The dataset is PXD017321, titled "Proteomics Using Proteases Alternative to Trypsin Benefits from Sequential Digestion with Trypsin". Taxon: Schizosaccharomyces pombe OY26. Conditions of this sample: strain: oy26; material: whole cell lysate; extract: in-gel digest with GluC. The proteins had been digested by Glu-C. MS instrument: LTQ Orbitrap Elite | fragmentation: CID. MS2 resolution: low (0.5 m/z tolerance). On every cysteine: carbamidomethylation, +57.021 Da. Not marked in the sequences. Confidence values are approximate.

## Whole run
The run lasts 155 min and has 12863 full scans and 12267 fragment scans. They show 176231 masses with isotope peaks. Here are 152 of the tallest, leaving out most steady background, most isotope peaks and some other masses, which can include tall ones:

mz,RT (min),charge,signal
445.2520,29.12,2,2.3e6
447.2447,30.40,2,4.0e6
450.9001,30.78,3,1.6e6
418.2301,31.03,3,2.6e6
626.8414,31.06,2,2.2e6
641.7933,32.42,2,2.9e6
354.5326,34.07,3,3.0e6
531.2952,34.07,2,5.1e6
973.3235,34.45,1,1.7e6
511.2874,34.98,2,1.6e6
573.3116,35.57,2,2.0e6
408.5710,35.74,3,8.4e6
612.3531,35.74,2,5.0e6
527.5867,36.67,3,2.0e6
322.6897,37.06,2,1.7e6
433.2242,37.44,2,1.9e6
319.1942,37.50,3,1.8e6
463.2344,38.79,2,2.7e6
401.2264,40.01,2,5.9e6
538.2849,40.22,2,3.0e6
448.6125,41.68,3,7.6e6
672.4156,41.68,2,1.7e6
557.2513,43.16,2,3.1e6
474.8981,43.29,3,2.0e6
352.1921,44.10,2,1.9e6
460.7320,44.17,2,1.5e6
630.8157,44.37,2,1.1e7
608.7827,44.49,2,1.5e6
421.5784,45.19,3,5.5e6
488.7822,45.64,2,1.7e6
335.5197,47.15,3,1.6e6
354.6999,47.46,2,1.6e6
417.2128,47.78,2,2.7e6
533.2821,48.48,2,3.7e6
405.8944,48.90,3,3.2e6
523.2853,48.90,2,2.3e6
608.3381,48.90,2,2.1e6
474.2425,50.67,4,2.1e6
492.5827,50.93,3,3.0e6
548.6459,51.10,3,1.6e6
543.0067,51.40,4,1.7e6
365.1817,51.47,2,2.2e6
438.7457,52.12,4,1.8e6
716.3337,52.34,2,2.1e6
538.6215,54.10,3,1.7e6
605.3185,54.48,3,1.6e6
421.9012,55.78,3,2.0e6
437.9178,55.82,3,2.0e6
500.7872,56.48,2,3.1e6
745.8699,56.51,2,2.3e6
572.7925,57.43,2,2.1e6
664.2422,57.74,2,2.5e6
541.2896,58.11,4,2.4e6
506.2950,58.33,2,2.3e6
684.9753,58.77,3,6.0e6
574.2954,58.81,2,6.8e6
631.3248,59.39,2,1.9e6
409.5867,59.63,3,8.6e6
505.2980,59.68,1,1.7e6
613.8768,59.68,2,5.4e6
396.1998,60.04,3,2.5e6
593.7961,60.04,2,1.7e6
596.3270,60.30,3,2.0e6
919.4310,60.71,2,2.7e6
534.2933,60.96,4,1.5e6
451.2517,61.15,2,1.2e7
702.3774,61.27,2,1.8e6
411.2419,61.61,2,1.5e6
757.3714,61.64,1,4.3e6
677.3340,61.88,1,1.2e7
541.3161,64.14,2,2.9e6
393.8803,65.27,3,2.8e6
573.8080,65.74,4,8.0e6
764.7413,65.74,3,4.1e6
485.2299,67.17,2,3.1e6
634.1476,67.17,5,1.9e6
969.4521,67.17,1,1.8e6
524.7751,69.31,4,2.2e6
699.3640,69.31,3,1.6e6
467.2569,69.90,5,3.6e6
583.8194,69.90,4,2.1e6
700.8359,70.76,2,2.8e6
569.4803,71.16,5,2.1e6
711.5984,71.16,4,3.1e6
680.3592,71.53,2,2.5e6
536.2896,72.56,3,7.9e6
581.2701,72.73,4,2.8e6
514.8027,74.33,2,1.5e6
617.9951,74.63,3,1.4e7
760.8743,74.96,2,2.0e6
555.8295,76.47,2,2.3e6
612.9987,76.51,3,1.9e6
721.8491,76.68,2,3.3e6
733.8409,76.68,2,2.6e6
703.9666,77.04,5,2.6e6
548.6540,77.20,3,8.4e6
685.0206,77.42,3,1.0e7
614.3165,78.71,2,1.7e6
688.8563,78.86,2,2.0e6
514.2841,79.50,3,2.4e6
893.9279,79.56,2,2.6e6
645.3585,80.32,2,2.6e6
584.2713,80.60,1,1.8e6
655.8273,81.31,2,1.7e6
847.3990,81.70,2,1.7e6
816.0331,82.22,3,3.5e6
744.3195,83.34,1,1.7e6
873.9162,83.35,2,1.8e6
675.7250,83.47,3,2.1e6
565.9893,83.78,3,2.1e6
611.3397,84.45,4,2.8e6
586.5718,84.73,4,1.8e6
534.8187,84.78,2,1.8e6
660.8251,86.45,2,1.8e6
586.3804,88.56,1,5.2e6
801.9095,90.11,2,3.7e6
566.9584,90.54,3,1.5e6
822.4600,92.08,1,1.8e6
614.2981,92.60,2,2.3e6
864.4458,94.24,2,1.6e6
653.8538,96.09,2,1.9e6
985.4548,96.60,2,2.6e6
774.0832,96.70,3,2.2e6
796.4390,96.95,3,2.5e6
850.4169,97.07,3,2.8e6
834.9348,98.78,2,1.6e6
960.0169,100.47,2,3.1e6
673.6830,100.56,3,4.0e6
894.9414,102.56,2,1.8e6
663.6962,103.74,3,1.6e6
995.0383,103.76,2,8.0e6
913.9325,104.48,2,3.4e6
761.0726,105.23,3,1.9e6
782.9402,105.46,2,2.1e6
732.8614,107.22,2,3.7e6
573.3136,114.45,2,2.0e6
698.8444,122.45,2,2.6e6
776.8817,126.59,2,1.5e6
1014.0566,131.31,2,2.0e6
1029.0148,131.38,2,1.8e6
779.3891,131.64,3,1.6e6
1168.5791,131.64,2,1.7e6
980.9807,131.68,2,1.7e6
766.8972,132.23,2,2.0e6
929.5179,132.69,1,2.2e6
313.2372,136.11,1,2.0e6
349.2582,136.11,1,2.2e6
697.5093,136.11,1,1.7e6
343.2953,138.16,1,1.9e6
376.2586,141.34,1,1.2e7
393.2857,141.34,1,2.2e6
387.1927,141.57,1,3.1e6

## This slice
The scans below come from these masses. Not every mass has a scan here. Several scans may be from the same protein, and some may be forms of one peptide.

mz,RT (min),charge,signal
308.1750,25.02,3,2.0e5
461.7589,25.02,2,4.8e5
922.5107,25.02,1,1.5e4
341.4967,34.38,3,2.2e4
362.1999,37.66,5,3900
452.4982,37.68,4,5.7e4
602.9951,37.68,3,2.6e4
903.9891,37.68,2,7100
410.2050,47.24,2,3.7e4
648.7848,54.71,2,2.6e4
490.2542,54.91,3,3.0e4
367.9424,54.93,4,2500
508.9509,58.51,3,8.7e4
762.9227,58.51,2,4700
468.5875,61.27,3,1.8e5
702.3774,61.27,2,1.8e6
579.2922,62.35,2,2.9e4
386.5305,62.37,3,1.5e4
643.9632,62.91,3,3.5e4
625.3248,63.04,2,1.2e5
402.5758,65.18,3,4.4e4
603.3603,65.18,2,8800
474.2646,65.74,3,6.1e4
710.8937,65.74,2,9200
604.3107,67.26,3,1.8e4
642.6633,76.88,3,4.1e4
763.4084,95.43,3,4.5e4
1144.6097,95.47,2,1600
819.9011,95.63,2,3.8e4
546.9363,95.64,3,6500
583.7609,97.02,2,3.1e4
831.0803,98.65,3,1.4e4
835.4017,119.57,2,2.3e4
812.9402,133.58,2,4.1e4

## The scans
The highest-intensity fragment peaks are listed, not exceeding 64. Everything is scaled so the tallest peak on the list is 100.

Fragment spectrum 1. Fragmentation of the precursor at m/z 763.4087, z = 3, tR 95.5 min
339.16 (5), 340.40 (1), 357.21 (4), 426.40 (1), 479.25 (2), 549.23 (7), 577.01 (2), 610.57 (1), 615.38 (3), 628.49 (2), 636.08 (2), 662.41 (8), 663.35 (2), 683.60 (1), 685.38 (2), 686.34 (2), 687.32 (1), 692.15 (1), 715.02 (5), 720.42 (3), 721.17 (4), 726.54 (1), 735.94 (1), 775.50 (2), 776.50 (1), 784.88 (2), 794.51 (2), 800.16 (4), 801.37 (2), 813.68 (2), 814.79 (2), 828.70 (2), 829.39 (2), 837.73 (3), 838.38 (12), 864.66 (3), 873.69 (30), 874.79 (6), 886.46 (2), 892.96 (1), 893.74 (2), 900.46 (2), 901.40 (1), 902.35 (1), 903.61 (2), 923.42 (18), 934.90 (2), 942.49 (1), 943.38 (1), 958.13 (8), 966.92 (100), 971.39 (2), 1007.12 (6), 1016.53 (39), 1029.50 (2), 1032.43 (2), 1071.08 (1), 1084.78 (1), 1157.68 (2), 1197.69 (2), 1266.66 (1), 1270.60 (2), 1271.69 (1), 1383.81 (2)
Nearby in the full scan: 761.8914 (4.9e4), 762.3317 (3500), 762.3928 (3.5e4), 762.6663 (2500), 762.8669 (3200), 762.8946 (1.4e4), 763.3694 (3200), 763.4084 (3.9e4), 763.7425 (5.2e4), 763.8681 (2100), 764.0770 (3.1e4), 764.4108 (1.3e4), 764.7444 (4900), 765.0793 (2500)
Match: (+42.01)-SKVSVASVRSNVEQILKGSEE (confidence 99%)
Peak assignments: 339.16 = b3-H2O, 357.21 = b3, 549.23 = y5, 662.41 = y6, 663.35 = y6 isotope, 794.51 = y14++, 838.38 = y15++, 864.66 = y16-H2O++, 873.69 = y16++, 886.46 = y8-NH3, 923.42 = y17++, 966.92 = y18++, 1016.53 = y19++, 1032.43 = y9

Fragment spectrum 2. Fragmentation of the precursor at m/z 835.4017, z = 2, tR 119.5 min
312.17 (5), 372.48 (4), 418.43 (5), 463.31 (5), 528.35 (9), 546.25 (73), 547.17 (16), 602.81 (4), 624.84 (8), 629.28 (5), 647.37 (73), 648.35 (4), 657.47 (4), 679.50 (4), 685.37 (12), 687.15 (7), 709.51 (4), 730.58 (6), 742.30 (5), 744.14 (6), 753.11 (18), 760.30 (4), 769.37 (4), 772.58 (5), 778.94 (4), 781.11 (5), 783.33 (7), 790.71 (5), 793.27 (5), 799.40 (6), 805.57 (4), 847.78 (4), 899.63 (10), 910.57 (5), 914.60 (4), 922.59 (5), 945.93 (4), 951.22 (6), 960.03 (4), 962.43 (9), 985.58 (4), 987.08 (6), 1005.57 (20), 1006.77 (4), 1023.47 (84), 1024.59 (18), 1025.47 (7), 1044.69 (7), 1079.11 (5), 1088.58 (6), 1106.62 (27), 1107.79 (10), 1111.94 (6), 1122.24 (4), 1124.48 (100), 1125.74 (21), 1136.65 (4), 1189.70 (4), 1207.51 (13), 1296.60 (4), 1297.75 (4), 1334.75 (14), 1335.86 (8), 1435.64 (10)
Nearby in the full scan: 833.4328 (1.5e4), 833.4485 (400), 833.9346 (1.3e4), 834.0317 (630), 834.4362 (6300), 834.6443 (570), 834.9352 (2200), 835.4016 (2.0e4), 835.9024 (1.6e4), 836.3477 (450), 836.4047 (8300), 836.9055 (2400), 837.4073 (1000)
Match: YLWTGSDSLTPLTSE (confidence 99%)
Peak assignments: 463.31 = b3, 528.35 = y5-H2O, 546.25 = y5, 547.17 = y5 isotope, 629.28 = y6-H2O, 647.37 = y6, 648.35 = y6 isotope, 742.30 = y7-H2O, 760.30 = y7, 962.43 = y9, 1005.57 = b9-H2O, 1006.77 = b9-H2O isotope, 1023.47 = b9, 1024.59 = b9 isotope, 1088.58 = y11-H2O, 1106.62 = y11 or b10-H2O, 1124.48 = b10, 1207.51 = y12, 1334.75 = b12, 1335.86 = b12 isotope, 1435.64 = b13

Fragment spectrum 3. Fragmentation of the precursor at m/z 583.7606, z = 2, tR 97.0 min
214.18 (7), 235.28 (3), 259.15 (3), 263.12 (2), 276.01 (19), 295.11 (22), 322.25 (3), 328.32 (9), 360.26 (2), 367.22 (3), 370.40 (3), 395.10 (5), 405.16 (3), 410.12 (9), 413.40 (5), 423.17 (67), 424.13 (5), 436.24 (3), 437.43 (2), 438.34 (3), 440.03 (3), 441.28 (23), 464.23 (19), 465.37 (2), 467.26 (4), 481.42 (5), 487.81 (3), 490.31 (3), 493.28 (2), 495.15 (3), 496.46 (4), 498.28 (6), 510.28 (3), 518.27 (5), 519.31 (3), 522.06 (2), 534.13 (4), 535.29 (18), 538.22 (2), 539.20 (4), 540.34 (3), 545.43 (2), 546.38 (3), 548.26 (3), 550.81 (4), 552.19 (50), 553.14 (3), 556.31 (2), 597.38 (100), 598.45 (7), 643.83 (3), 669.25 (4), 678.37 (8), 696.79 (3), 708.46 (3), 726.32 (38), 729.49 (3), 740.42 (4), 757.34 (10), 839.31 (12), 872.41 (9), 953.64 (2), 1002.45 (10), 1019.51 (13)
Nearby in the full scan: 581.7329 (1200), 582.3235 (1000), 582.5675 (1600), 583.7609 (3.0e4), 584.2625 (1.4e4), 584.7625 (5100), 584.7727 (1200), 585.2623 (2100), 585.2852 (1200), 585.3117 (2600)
Match: NVNIGVCDFE (confidence 99%)
Peak assignments: 214.18 = b2, 295.11 = y2, 328.32 = b3, 410.12 = y3, 423.17 = b4-H2O, 424.13 = b4-H2O isotope, 441.28 = b4, 498.28 = b5, 552.19 = y4-H2O, 597.38 = b6, 598.45 = b6 isotope, 669.25 = y5, 726.32 = y6, 740.42 = b7-NH3, 757.34 = b7, 839.31 = y7, 872.41 = b8, 1002.45 = b9-NH3, 1019.51 = b9

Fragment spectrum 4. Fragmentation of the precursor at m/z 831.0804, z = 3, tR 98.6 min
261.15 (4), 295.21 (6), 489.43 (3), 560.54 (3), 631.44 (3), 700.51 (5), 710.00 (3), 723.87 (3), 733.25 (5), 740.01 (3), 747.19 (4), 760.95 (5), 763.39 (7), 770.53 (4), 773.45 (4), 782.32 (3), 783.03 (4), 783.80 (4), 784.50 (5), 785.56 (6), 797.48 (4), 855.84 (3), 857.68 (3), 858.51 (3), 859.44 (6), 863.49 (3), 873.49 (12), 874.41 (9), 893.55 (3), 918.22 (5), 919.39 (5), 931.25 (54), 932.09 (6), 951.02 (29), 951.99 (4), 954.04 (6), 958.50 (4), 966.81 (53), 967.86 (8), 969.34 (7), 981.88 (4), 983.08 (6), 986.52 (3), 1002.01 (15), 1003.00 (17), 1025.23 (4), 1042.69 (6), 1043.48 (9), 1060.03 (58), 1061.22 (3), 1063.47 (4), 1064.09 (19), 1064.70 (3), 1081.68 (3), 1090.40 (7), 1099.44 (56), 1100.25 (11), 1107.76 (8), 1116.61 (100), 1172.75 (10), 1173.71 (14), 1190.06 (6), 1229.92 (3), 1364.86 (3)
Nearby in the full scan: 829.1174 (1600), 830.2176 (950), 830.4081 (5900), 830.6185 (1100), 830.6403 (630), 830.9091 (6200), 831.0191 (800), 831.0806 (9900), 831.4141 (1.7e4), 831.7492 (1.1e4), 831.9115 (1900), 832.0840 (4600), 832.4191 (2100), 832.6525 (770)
Match: LFLDAAN(+0.98)GYRLQKQGSAAGYAFE (confidence 80%); alternatively LFLDAANGYRLQKQ(+0.98)GSAAGYAFE (confidence 5%)
The doubt is over which residue is modified.
Peak assignments (first sequence): 261.15 = b2, 295.21 = y2, 489.43 = b4, 631.44 = b6, 763.39 = y14++, 873.49 = y16++ or b16-H2O++, 918.22 = b17++, 931.25 = y17++, 966.81 = y18++, 1002.01 = y19++, 1063.47 = b20++, 1099.44 = b21++, 1172.75 = b22++

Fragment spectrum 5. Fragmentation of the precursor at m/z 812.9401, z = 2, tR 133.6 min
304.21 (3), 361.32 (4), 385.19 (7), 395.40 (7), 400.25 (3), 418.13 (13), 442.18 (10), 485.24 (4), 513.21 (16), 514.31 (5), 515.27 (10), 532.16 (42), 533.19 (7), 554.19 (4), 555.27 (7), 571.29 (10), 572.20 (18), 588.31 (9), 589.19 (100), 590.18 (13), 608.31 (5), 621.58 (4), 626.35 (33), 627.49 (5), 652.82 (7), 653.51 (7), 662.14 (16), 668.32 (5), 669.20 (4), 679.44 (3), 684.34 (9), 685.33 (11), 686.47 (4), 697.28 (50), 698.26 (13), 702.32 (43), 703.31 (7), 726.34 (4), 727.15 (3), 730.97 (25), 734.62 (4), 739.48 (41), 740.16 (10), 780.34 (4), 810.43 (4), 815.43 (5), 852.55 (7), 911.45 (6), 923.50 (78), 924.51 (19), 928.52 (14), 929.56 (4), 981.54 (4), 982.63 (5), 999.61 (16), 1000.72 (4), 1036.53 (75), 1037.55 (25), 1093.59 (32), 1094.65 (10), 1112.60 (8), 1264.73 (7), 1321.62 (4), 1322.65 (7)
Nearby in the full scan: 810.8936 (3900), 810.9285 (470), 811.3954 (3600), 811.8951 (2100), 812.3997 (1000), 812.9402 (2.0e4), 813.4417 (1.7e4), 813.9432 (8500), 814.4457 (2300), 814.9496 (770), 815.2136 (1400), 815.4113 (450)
Match: (+42.01)-MEPIIALLIGNGGRE (confidence 99%)
Peak assignments: 304.21 = y2, 418.13 = y4, 485.24 = a4, 513.21 = b4, 514.31 = b4 isotope, 515.27 = y5-NH3, 532.16 = y5, 533.19 = y5 isotope, 571.29 = y6-H2O, 572.20 = y6-NH3, 589.19 = y6, 590.18 = y6 isotope, 608.31 = b5-H2O, 626.35 = b5, 627.49 = b5 isotope, 662.14 = y13++, 679.44 = b6-H2O, 684.34 = y7-H2O, 685.33 = y7-NH3, 686.47 = y7-NH3 isotope, 697.28 = b6, 698.26 = b6 isotope, 702.32 = y7, 703.31 = y7 isotope, 726.34 = y14++, 739.48 = b14++, 810.43 = b7, 815.43 = y8, 911.45 = y9-NH3, 923.50 = b8, 924.51 = b8 isotope, 928.52 = y9, 929.56 = y9 isotope, 981.54 = y10-H2O, 999.61 = y10, 1000.72 = y10 isotope, 1036.53 = b9, 1037.55 = b9 isotope, 1093.59 = b10, 1094.65 = b10 isotope, 1112.60 = y11, 1264.73 = b12, 1321.62 = b13, 1322.65 = y13

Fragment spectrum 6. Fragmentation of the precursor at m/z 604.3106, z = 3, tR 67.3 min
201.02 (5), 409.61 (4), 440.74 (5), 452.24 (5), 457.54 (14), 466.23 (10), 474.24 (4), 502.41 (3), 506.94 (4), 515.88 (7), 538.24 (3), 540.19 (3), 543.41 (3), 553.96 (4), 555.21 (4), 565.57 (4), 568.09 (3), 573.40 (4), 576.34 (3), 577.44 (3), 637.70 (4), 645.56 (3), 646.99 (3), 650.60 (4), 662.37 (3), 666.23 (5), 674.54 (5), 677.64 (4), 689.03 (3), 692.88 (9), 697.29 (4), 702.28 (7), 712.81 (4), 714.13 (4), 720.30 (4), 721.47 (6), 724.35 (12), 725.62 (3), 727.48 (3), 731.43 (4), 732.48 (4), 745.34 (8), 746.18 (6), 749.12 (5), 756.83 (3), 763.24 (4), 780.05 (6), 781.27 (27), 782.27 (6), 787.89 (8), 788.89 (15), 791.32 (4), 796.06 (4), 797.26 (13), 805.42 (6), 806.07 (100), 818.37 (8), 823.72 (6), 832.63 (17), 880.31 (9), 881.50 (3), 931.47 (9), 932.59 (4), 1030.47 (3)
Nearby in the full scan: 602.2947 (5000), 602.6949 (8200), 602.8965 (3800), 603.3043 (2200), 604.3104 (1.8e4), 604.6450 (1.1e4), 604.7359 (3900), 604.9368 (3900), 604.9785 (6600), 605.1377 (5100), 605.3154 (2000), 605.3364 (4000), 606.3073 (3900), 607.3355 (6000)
Match: TVYRIGQLVDKESSSE (confidence 99%)
Peak assignments: 201.02 = b2, 440.74 = y8++, 457.54 = b8-H2O++ or b8-NH3++, 466.23 = b8++, 515.88 = b9++, 538.24 = y5, 573.40 = b10++, 666.23 = y6, 692.88 = b12-H2O++, 724.35 = y13++, 745.34 = b13++, 763.24 = y7-H2O, 781.27 = y7, 782.27 = y7 isotope, 788.89 = b14++, 797.26 = y14-NH3++ or y14-H2O++, 806.07 = y14++, 818.37 = b7, 832.63 = b15++, 880.31 = y8, 881.50 = y8 isotope, 931.47 = b8, 932.59 = b8 isotope, 1030.47 = b9

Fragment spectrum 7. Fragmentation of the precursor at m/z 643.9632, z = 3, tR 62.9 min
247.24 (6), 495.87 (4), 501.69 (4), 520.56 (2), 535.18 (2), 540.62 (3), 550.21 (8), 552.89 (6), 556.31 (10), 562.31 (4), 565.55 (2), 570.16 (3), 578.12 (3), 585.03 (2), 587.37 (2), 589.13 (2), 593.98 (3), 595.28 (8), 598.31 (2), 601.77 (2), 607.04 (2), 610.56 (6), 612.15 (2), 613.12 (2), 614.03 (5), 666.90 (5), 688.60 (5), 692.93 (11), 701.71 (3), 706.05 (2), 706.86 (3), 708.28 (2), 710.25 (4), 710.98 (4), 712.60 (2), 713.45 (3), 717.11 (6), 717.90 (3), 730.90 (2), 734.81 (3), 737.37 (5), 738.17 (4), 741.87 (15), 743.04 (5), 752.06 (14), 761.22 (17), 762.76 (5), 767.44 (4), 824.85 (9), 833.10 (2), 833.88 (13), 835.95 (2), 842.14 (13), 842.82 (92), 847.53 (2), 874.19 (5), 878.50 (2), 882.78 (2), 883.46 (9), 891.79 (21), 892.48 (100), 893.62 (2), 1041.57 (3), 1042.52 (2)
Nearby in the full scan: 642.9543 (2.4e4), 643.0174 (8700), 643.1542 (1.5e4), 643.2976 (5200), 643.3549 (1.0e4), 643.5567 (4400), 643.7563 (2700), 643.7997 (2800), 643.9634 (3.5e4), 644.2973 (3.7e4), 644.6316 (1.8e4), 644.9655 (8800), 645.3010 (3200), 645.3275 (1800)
Match: MQLKTDDKDDAASTYVE (confidence 99%)
Peak assignments: 247.24 = y2, 550.21 = y10++, 598.31 = y5, 666.90 = b12++, 752.06 = b14-H2O++, 761.22 = b14++, 842.82 = b15++, 891.79 = b16++

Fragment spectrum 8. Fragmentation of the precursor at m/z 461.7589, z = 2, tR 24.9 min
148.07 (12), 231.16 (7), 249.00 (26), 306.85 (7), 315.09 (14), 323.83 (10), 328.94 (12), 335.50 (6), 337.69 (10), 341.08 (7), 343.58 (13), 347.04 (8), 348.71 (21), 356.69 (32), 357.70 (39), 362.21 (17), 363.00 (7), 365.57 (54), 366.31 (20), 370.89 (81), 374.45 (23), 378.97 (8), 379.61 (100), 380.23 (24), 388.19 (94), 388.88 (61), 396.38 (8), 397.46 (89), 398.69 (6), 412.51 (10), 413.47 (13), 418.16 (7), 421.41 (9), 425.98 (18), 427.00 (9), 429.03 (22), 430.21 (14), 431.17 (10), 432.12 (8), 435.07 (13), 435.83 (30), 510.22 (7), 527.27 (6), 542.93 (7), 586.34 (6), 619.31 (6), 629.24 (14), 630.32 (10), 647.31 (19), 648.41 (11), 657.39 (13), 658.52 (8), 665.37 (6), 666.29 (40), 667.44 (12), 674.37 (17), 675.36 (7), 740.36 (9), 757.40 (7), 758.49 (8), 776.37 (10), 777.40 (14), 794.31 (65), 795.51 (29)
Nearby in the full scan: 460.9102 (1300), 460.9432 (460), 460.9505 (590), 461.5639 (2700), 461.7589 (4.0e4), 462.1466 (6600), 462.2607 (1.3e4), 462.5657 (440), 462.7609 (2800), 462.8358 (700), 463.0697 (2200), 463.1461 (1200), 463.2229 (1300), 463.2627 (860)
Match: KKRNFTE (confidence 99%)
Peak assignments: 148.07 = y1, 231.16 = y2-H2O, 249.00 = y2, 388.19 = b6++, 397.46 = y6++, 527.27 = b4, 657.39 = b5-NH3, 666.29 = y5, 667.44 = y5 isotope, 674.37 = b5, 675.36 = b5 isotope, 757.40 = b6-H2O, 758.49 = b6-NH3, 776.37 = y6-H2O, 794.31 = y6, 795.51 = y6 isotope

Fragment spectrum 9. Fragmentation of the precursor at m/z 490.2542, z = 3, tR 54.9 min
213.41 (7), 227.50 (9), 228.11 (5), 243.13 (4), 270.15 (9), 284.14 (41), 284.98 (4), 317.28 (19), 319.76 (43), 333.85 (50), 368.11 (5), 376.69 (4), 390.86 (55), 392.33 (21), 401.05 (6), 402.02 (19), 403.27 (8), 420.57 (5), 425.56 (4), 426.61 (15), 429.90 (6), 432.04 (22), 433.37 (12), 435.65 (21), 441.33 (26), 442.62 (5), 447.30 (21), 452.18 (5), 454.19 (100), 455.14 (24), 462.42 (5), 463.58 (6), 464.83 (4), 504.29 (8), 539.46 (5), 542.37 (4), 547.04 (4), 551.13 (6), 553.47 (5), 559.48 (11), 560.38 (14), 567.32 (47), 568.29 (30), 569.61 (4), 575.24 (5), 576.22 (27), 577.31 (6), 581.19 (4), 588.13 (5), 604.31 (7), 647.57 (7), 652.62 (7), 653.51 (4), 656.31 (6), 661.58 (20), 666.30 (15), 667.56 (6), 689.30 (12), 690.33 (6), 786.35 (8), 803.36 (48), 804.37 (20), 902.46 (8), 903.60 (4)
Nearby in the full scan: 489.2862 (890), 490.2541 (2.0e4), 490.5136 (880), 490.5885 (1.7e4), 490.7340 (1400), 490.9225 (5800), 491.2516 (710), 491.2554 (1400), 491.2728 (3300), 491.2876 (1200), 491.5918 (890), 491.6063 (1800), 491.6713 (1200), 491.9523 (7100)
Match: RCHLVNLNKWE (confidence 99%)
Peak assignments: 227.50 = b3++, 284.14 = b4++, 333.85 = b5++, 390.86 = b6++, 402.02 = y6++, 441.33 = b10+++, 447.30 = b7++, 454.19 = b3, 455.14 = b3 isotope, 504.29 = b8++, 559.48 = b9-H2O++, 567.32 = b4, 576.22 = y4, 577.31 = y4 isotope, 661.58 = b10++, 666.30 = b5, 689.30 = y5, 690.33 = y5 isotope, 786.35 = y6-NH3, 803.36 = y6, 804.37 = y6 isotope, 902.46 = y7, 903.60 = y7 isotope

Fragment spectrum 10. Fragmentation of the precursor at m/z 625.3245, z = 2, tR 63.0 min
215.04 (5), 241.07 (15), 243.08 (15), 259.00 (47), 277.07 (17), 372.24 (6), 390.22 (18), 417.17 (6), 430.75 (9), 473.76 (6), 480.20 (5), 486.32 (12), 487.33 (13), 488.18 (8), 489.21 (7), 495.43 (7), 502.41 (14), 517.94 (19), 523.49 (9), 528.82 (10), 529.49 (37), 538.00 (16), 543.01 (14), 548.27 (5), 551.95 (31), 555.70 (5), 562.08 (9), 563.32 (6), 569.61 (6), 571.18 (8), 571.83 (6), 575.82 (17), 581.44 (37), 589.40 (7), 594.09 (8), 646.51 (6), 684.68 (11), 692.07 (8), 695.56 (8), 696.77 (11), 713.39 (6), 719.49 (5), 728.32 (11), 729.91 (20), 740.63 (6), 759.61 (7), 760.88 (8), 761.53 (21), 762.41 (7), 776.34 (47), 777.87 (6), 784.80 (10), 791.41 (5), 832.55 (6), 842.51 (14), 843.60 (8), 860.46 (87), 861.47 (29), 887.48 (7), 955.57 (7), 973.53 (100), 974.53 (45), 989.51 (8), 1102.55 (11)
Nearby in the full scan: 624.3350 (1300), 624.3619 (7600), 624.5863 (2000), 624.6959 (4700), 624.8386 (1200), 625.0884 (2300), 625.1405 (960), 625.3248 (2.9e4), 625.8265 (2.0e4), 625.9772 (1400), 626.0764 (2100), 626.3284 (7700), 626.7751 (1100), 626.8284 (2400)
Match: FGSAGKNVVIEE (confidence 98%)
Peak assignments: 277.07 = y2, 390.22 = y3, 430.75 = b9++, 487.33 = b10++, 489.21 = y4, 523.49 = y10++, 543.01 = y11-H2O++ or b11-H2O++, 548.27 = b6, 551.95 = y11++ or b11++, 761.53 = b8, 762.41 = b8 isotope, 832.55 = a9, 842.51 = b9-H2O, 843.60 = b9-H2O isotope, 860.46 = b9, 861.47 = b9 isotope, 887.48 = y8, 955.57 = b10-H2O, 973.53 = b10, 974.53 = b10 isotope, 1102.55 = y11 or b11

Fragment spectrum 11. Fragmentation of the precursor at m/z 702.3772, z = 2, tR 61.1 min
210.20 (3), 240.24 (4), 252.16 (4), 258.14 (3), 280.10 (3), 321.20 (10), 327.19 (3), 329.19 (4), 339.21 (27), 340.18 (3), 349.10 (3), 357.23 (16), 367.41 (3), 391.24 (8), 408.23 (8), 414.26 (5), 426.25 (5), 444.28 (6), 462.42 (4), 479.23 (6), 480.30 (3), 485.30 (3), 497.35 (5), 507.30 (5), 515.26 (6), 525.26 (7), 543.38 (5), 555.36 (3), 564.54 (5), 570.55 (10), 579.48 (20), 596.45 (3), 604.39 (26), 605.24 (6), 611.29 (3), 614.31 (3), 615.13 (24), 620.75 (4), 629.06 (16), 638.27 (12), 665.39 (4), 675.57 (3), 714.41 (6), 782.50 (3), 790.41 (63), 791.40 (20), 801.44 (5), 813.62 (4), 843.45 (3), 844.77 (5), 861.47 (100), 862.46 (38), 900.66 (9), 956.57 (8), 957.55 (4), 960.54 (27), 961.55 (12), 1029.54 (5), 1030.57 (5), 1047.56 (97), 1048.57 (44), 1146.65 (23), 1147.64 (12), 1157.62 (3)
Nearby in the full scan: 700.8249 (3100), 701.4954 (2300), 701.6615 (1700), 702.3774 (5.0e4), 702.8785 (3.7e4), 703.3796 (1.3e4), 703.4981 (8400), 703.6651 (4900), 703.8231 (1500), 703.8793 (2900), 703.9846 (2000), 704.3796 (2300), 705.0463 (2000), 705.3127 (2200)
Match: (+42.01)-SKVSVASVRSNVE (confidence 99%)
Peak assignments: 240.24 = b2-H2O, 258.14 = b2, 329.19 = a3, 339.21 = b3-H2O, 357.23 = b3, 426.25 = b4-H2O, 444.28 = b4, 525.26 = b5-H2O, 543.38 = b5, 579.48 = b11++, 596.45 = b6-H2O, 604.39 = y5, 605.24 = y5 isotope, 614.31 = b6, 629.06 = b12++ or y12-H2O++, 638.27 = y12++, 782.50 = b8-H2O, 790.41 = y7, 791.40 = y7 isotope, 843.45 = y8-H2O, 861.47 = y8, 862.46 = y8 isotope, 956.57 = b9, 957.55 = b9 isotope, 960.54 = y9, 961.55 = y9 isotope, 1029.54 = y10-H2O, 1047.56 = y10, 1048.57 = y10 isotope, 1146.65 = y11, 1147.64 = y11 isotope, 1157.62 = b11

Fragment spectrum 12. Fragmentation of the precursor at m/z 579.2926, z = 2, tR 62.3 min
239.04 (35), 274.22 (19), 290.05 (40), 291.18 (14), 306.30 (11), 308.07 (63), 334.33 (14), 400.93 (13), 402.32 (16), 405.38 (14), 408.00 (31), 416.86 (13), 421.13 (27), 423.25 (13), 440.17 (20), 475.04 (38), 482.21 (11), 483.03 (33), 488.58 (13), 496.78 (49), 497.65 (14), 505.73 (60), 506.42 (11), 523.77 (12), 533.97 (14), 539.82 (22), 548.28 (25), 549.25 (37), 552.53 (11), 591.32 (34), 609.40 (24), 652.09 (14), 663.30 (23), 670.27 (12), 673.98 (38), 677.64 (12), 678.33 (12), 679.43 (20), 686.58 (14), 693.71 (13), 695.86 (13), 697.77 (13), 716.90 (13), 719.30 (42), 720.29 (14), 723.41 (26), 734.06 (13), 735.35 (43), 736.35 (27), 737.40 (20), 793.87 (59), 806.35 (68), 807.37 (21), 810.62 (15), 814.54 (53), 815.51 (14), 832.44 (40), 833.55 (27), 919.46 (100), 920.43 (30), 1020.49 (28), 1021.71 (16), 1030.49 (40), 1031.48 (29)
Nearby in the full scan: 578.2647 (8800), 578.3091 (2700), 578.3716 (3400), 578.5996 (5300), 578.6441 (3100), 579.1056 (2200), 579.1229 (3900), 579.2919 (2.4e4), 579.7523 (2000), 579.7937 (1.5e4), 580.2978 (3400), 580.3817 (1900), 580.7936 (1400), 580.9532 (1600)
Match: HTIAWKLCE (confidence 99%)
Peak assignments: 239.04 = b2, 308.07 = y2, 421.13 = y3, 423.25 = b4, 505.73 = b8++, 549.25 = y4, 591.32 = b5-H2O, 609.40 = b5, 735.35 = y5, 806.35 = y6, 807.37 = y6 isotope, 832.44 = b7-H2O, 833.55 = b7-H2O isotope, 919.46 = y7, 920.43 = y7 isotope, 1020.49 = y8

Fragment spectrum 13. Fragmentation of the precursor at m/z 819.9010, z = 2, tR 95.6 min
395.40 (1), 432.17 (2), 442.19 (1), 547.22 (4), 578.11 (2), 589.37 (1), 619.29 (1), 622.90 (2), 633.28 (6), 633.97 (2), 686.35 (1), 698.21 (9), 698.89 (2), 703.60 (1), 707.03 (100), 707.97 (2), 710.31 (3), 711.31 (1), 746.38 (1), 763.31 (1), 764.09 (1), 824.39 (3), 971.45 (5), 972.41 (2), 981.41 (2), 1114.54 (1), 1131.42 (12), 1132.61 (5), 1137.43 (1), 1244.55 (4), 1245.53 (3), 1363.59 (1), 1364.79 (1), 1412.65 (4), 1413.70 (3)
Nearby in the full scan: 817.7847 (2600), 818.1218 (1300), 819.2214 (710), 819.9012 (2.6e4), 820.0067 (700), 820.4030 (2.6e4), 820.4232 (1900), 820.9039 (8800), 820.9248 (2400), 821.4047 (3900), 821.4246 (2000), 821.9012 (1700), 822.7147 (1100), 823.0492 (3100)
Match: LLPAICFNYDRQE (confidence 99%)
Peak assignments: 432.17 = y3, 547.22 = y4, 698.21 = y11-H2O++ or y11-NH3++, 707.03 = y11++, 710.31 = y5, 711.31 = y5 isotope, 824.39 = y6, 971.45 = y7, 972.41 = y7 isotope, 1131.42 = y8, 1132.61 = y8 isotope, 1244.55 = y9, 1245.53 = y9 isotope, 1412.65 = y11, 1413.70 = y11 isotope

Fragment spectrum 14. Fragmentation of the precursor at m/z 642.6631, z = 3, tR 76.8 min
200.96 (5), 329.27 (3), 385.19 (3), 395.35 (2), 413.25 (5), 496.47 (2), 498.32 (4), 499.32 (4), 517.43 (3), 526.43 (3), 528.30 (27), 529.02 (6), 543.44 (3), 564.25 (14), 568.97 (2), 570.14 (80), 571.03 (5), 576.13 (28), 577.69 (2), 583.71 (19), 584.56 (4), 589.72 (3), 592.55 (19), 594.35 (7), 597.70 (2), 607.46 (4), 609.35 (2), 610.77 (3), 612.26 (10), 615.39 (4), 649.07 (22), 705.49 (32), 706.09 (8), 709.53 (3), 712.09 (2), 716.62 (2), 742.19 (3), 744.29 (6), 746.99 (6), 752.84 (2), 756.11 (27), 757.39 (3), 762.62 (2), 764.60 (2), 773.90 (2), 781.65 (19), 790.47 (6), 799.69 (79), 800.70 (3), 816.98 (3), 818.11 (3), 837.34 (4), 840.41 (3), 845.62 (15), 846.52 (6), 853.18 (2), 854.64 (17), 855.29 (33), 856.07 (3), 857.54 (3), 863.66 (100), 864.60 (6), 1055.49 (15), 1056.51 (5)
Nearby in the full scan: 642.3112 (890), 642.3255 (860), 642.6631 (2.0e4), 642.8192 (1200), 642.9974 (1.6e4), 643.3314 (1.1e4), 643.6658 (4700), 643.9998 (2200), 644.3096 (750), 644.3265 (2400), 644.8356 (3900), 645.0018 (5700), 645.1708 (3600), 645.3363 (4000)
Match: TVQSTIIQPTIDGMRHE (confidence 99%)
Peak assignments: 329.27 = b3, 517.43 = b5, 528.30 = y9++, 570.14 = y15-H2O+++, 576.13 = y15+++, 592.55 = y10++, 612.26 = y5-NH3 or b6-H2O, 649.07 = y11++, 705.49 = y12++, 744.29 = y6, 756.11 = y13++, 799.69 = y14++, 840.41 = y7-NH3, 854.64 = y15-H2O++, 857.54 = y7, 863.66 = y15++, 1055.49 = y9, 1056.51 = y9 isotope

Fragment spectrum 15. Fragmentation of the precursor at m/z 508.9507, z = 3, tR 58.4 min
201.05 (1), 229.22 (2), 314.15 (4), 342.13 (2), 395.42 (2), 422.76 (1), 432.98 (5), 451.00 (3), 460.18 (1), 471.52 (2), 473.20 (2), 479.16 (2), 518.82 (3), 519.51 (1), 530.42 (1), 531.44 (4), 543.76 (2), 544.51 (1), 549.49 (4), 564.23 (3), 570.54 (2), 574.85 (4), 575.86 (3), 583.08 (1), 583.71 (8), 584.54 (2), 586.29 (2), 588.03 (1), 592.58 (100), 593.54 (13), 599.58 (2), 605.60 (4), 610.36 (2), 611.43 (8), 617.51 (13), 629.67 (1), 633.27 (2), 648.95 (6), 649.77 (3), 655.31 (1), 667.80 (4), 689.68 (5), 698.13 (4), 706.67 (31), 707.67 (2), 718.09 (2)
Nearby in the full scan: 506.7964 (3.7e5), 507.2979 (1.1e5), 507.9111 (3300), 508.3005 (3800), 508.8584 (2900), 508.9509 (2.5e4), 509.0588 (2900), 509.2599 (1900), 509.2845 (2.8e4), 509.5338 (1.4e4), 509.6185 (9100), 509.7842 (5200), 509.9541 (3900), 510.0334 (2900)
Match: (+42.01)-ADIPADRKKIVQE (confidence 99%)
Peak assignments: 314.15 = a3, 342.13 = b3, 451.00 = y7++, 592.58 = y10++, 648.95 = y11++, 706.67 = y12++

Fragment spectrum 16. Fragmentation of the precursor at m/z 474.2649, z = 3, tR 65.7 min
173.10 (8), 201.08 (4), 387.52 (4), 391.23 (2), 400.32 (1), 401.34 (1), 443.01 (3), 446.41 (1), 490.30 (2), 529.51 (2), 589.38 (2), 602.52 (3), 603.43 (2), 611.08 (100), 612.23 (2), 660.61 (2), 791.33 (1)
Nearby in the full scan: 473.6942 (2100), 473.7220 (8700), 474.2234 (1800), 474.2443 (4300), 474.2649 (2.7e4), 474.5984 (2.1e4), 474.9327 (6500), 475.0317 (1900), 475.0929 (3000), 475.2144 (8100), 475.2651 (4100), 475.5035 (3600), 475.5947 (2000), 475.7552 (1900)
Compared with scan 6, this peptide measures about 390.14 Da lighter. Shared peaks include that scan's b2. Moved by the same mass, divided by the ion's charge: scan 6's y7 to 391.23 (y3 here), y8 to 490.30 (y4 here), y14++ to 611.08 (y10++ here).
Match: TVYRIGQLVDKE (confidence 99%)
Peak assignments: 173.10 = a2, 201.08 = b2, 391.23 = y3, 490.30 = y4, 611.08 = y10++, 660.61 = y11++

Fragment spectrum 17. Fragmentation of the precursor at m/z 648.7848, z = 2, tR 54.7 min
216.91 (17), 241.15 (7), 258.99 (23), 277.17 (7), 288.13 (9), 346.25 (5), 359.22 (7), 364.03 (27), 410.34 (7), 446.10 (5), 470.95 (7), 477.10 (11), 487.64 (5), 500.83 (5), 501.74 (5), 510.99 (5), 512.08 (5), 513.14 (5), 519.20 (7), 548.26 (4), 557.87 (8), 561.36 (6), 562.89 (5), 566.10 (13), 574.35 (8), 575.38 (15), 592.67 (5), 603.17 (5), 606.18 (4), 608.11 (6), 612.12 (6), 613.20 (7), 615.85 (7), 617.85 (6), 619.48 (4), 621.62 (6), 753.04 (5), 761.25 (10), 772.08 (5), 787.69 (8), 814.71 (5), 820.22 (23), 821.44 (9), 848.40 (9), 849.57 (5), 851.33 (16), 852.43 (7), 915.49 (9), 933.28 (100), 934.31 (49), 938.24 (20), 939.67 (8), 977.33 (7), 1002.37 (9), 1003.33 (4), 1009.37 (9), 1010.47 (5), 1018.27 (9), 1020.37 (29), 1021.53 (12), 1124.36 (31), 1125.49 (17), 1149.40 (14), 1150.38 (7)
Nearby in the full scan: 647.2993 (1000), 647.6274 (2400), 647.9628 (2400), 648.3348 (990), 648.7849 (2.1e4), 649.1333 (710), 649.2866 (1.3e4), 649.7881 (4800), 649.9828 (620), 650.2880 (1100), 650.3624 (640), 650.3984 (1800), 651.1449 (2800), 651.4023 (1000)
Match: TADASKDMISEE (confidence 99%)
Peak assignments: 258.99 = y2-H2O, 288.13 = b3, 364.03 = y3, 446.10 = b5, 477.10 = y4, 575.38 = b11++, 608.11 = y5, 820.22 = b8, 851.33 = y7, 852.43 = y7 isotope, 933.28 = b9, 934.31 = b9 isotope, 938.24 = y8, 1002.37 = b10-H2O, 1009.37 = y9, 1010.47 = y9 isotope, 1020.37 = b10, 1021.53 = b10 isotope, 1124.36 = y10, 1125.49 = y10 isotope, 1149.40 = b11, 1150.38 = b11 isotope

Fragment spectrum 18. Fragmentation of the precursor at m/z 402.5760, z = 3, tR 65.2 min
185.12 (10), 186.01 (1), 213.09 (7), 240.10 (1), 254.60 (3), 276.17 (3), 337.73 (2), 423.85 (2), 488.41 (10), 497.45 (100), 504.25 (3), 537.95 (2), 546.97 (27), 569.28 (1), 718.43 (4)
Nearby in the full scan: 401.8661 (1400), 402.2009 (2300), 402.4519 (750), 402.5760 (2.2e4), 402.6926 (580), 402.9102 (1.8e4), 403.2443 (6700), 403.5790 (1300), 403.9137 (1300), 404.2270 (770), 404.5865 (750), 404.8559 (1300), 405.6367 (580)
Match: IVFKTLVEKE (confidence 99%)
Peak assignments: 185.12 = a2, 213.09 = b2, 276.17 = y2, 423.85 = y7++, 488.41 = b4 or y8-H2O++, 497.45 = y8++, 504.25 = y4, 537.95 = y9-H2O++, 546.97 = y9++, 718.43 = y6

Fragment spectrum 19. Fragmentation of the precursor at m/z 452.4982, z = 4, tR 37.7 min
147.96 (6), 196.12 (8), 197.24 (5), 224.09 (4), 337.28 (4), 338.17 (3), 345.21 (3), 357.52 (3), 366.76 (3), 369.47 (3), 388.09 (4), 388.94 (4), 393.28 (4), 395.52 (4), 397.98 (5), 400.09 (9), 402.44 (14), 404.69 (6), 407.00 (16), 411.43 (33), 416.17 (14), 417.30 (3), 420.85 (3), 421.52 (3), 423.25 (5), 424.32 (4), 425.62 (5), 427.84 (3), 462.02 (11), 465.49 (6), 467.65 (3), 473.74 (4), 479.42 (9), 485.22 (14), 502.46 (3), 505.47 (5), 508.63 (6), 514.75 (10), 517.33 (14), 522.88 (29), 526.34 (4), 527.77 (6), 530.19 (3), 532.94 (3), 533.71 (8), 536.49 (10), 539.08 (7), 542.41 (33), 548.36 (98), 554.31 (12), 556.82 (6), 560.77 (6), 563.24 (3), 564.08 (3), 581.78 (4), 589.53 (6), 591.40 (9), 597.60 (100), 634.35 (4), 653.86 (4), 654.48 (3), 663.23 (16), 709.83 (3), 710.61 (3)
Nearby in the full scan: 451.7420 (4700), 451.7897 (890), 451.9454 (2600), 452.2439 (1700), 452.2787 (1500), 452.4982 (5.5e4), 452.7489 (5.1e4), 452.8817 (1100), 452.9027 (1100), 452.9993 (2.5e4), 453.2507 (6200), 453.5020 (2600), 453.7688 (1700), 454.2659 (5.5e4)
Match: QILKGSEEKKRNFTE (confidence 98%)
Peak assignments: 462.02 = y7++, 485.22 = y12+++, 522.88 = y13+++, 554.31 = b14+++ or y14-H2O+++, 663.23 = y11++

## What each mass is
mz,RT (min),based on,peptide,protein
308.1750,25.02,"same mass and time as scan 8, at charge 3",KKRNFTE,rpl101 (or a close relative)
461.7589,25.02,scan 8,KKRNFTE,rpl101 (or a close relative)
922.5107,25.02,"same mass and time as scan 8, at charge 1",KKRNFTE,rpl101 (or a close relative)
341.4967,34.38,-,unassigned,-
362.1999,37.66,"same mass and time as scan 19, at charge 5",QILKGSEEKKRNFTE,rpl101
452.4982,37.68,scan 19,QILKGSEEKKRNFTE,rpl101
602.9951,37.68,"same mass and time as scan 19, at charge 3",QILKGSEEKKRNFTE,rpl101
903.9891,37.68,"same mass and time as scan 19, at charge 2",QILKGSEEKKRNFTE,rpl101
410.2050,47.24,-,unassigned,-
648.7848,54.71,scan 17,TADASKDMISEE,pdp2
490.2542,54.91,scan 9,RCHLVNLNKWE,ade1
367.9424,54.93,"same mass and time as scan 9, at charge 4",RCHLVNLNKWE,ade1
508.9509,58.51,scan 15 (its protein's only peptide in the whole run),(+42.01)-ADIPADRKKIVQE,SPBC365.01 (rests on one peptide)
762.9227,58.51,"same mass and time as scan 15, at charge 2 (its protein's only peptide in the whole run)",(+42.01)-ADIPADRKKIVQE,SPBC365.01 (rests on one peptide)
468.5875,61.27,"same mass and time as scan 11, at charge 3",(+42.01)-SKVSVASVRSNVE,rpl101
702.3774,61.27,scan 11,(+42.01)-SKVSVASVRSNVE,rpl101
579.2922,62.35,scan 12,HTIAWKLCE,ade1
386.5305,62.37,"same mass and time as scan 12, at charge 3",HTIAWKLCE,ade1
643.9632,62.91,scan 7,MQLKTDDKDDAASTYVE,sec17
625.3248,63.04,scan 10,FGSAGKNVVIEE,ade1
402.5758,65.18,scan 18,IVFKTLVEKE,SPAC694.02
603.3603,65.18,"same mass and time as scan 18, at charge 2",IVFKTLVEKE,SPAC694.02
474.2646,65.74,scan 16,TVYRIGQLVDKE,ade1
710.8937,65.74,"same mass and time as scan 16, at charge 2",TVYRIGQLVDKE,ade1
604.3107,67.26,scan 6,TVYRIGQLVDKESSSE,ade1
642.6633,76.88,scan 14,TVQSTIIQPTIDGMRHE,ade1
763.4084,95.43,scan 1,(+42.01)-SKVSVASVRSNVEQILKGSEE,rpl101
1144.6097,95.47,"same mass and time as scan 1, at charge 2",(+42.01)-SKVSVASVRSNVEQILKGSEE,rpl101
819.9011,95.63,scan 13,LLPAICFNYDRQE,SPAC694.02
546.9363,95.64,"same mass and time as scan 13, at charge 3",LLPAICFNYDRQE,SPAC694.02
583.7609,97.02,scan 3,NVNIGVCDFE,ade1
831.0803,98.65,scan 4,LFLDAAN(+0.98)GYRLQKQGSAAGYAFE (site uncertain),sec17
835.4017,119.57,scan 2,YLWTGSDSLTPLTSE,pdp2
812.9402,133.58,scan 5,(+42.01)-MEPIIALLIGNGGRE,ade1

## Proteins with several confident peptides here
- Scans 1, 8, 11 and 19: 4 peptides of Large ribosomal subunit protein uL1B (rpl101, O74836). These scans cover residues 2-29 of its 216 residues. 1 of the peptides could also come from a close relative.
- Scans 2 and 17: 2 peptides of PWWP domain-containing protein2 (pdp2, O94312). These scans cover residues 175-189 and 512-523 of its 568 residues.
- Scans 3, 5, 6, 9, 10, 12, 14 and 16: 8 peptides of Bifunctional purine biosynthetic protein ADE1 (ade1, P20772). These scans cover residues 1-24, 51-60, 183-194, 252-268 and 760-786 of its 788 residues.
- Scans 4 and 7: 2 peptides of Probable vesicular-fusion protein sec17 homolog (sec17, Q9P4X4). These scans cover residues 37-59 and 64-80 of its 289 residues.
- Scans 13 and 18: 2 peptides of Uncharacterized helicase C694.02 (SPAC694.02, Q9P7T8). These scans cover residues 1090-1102 and 1109-1118 of its 1717 residues.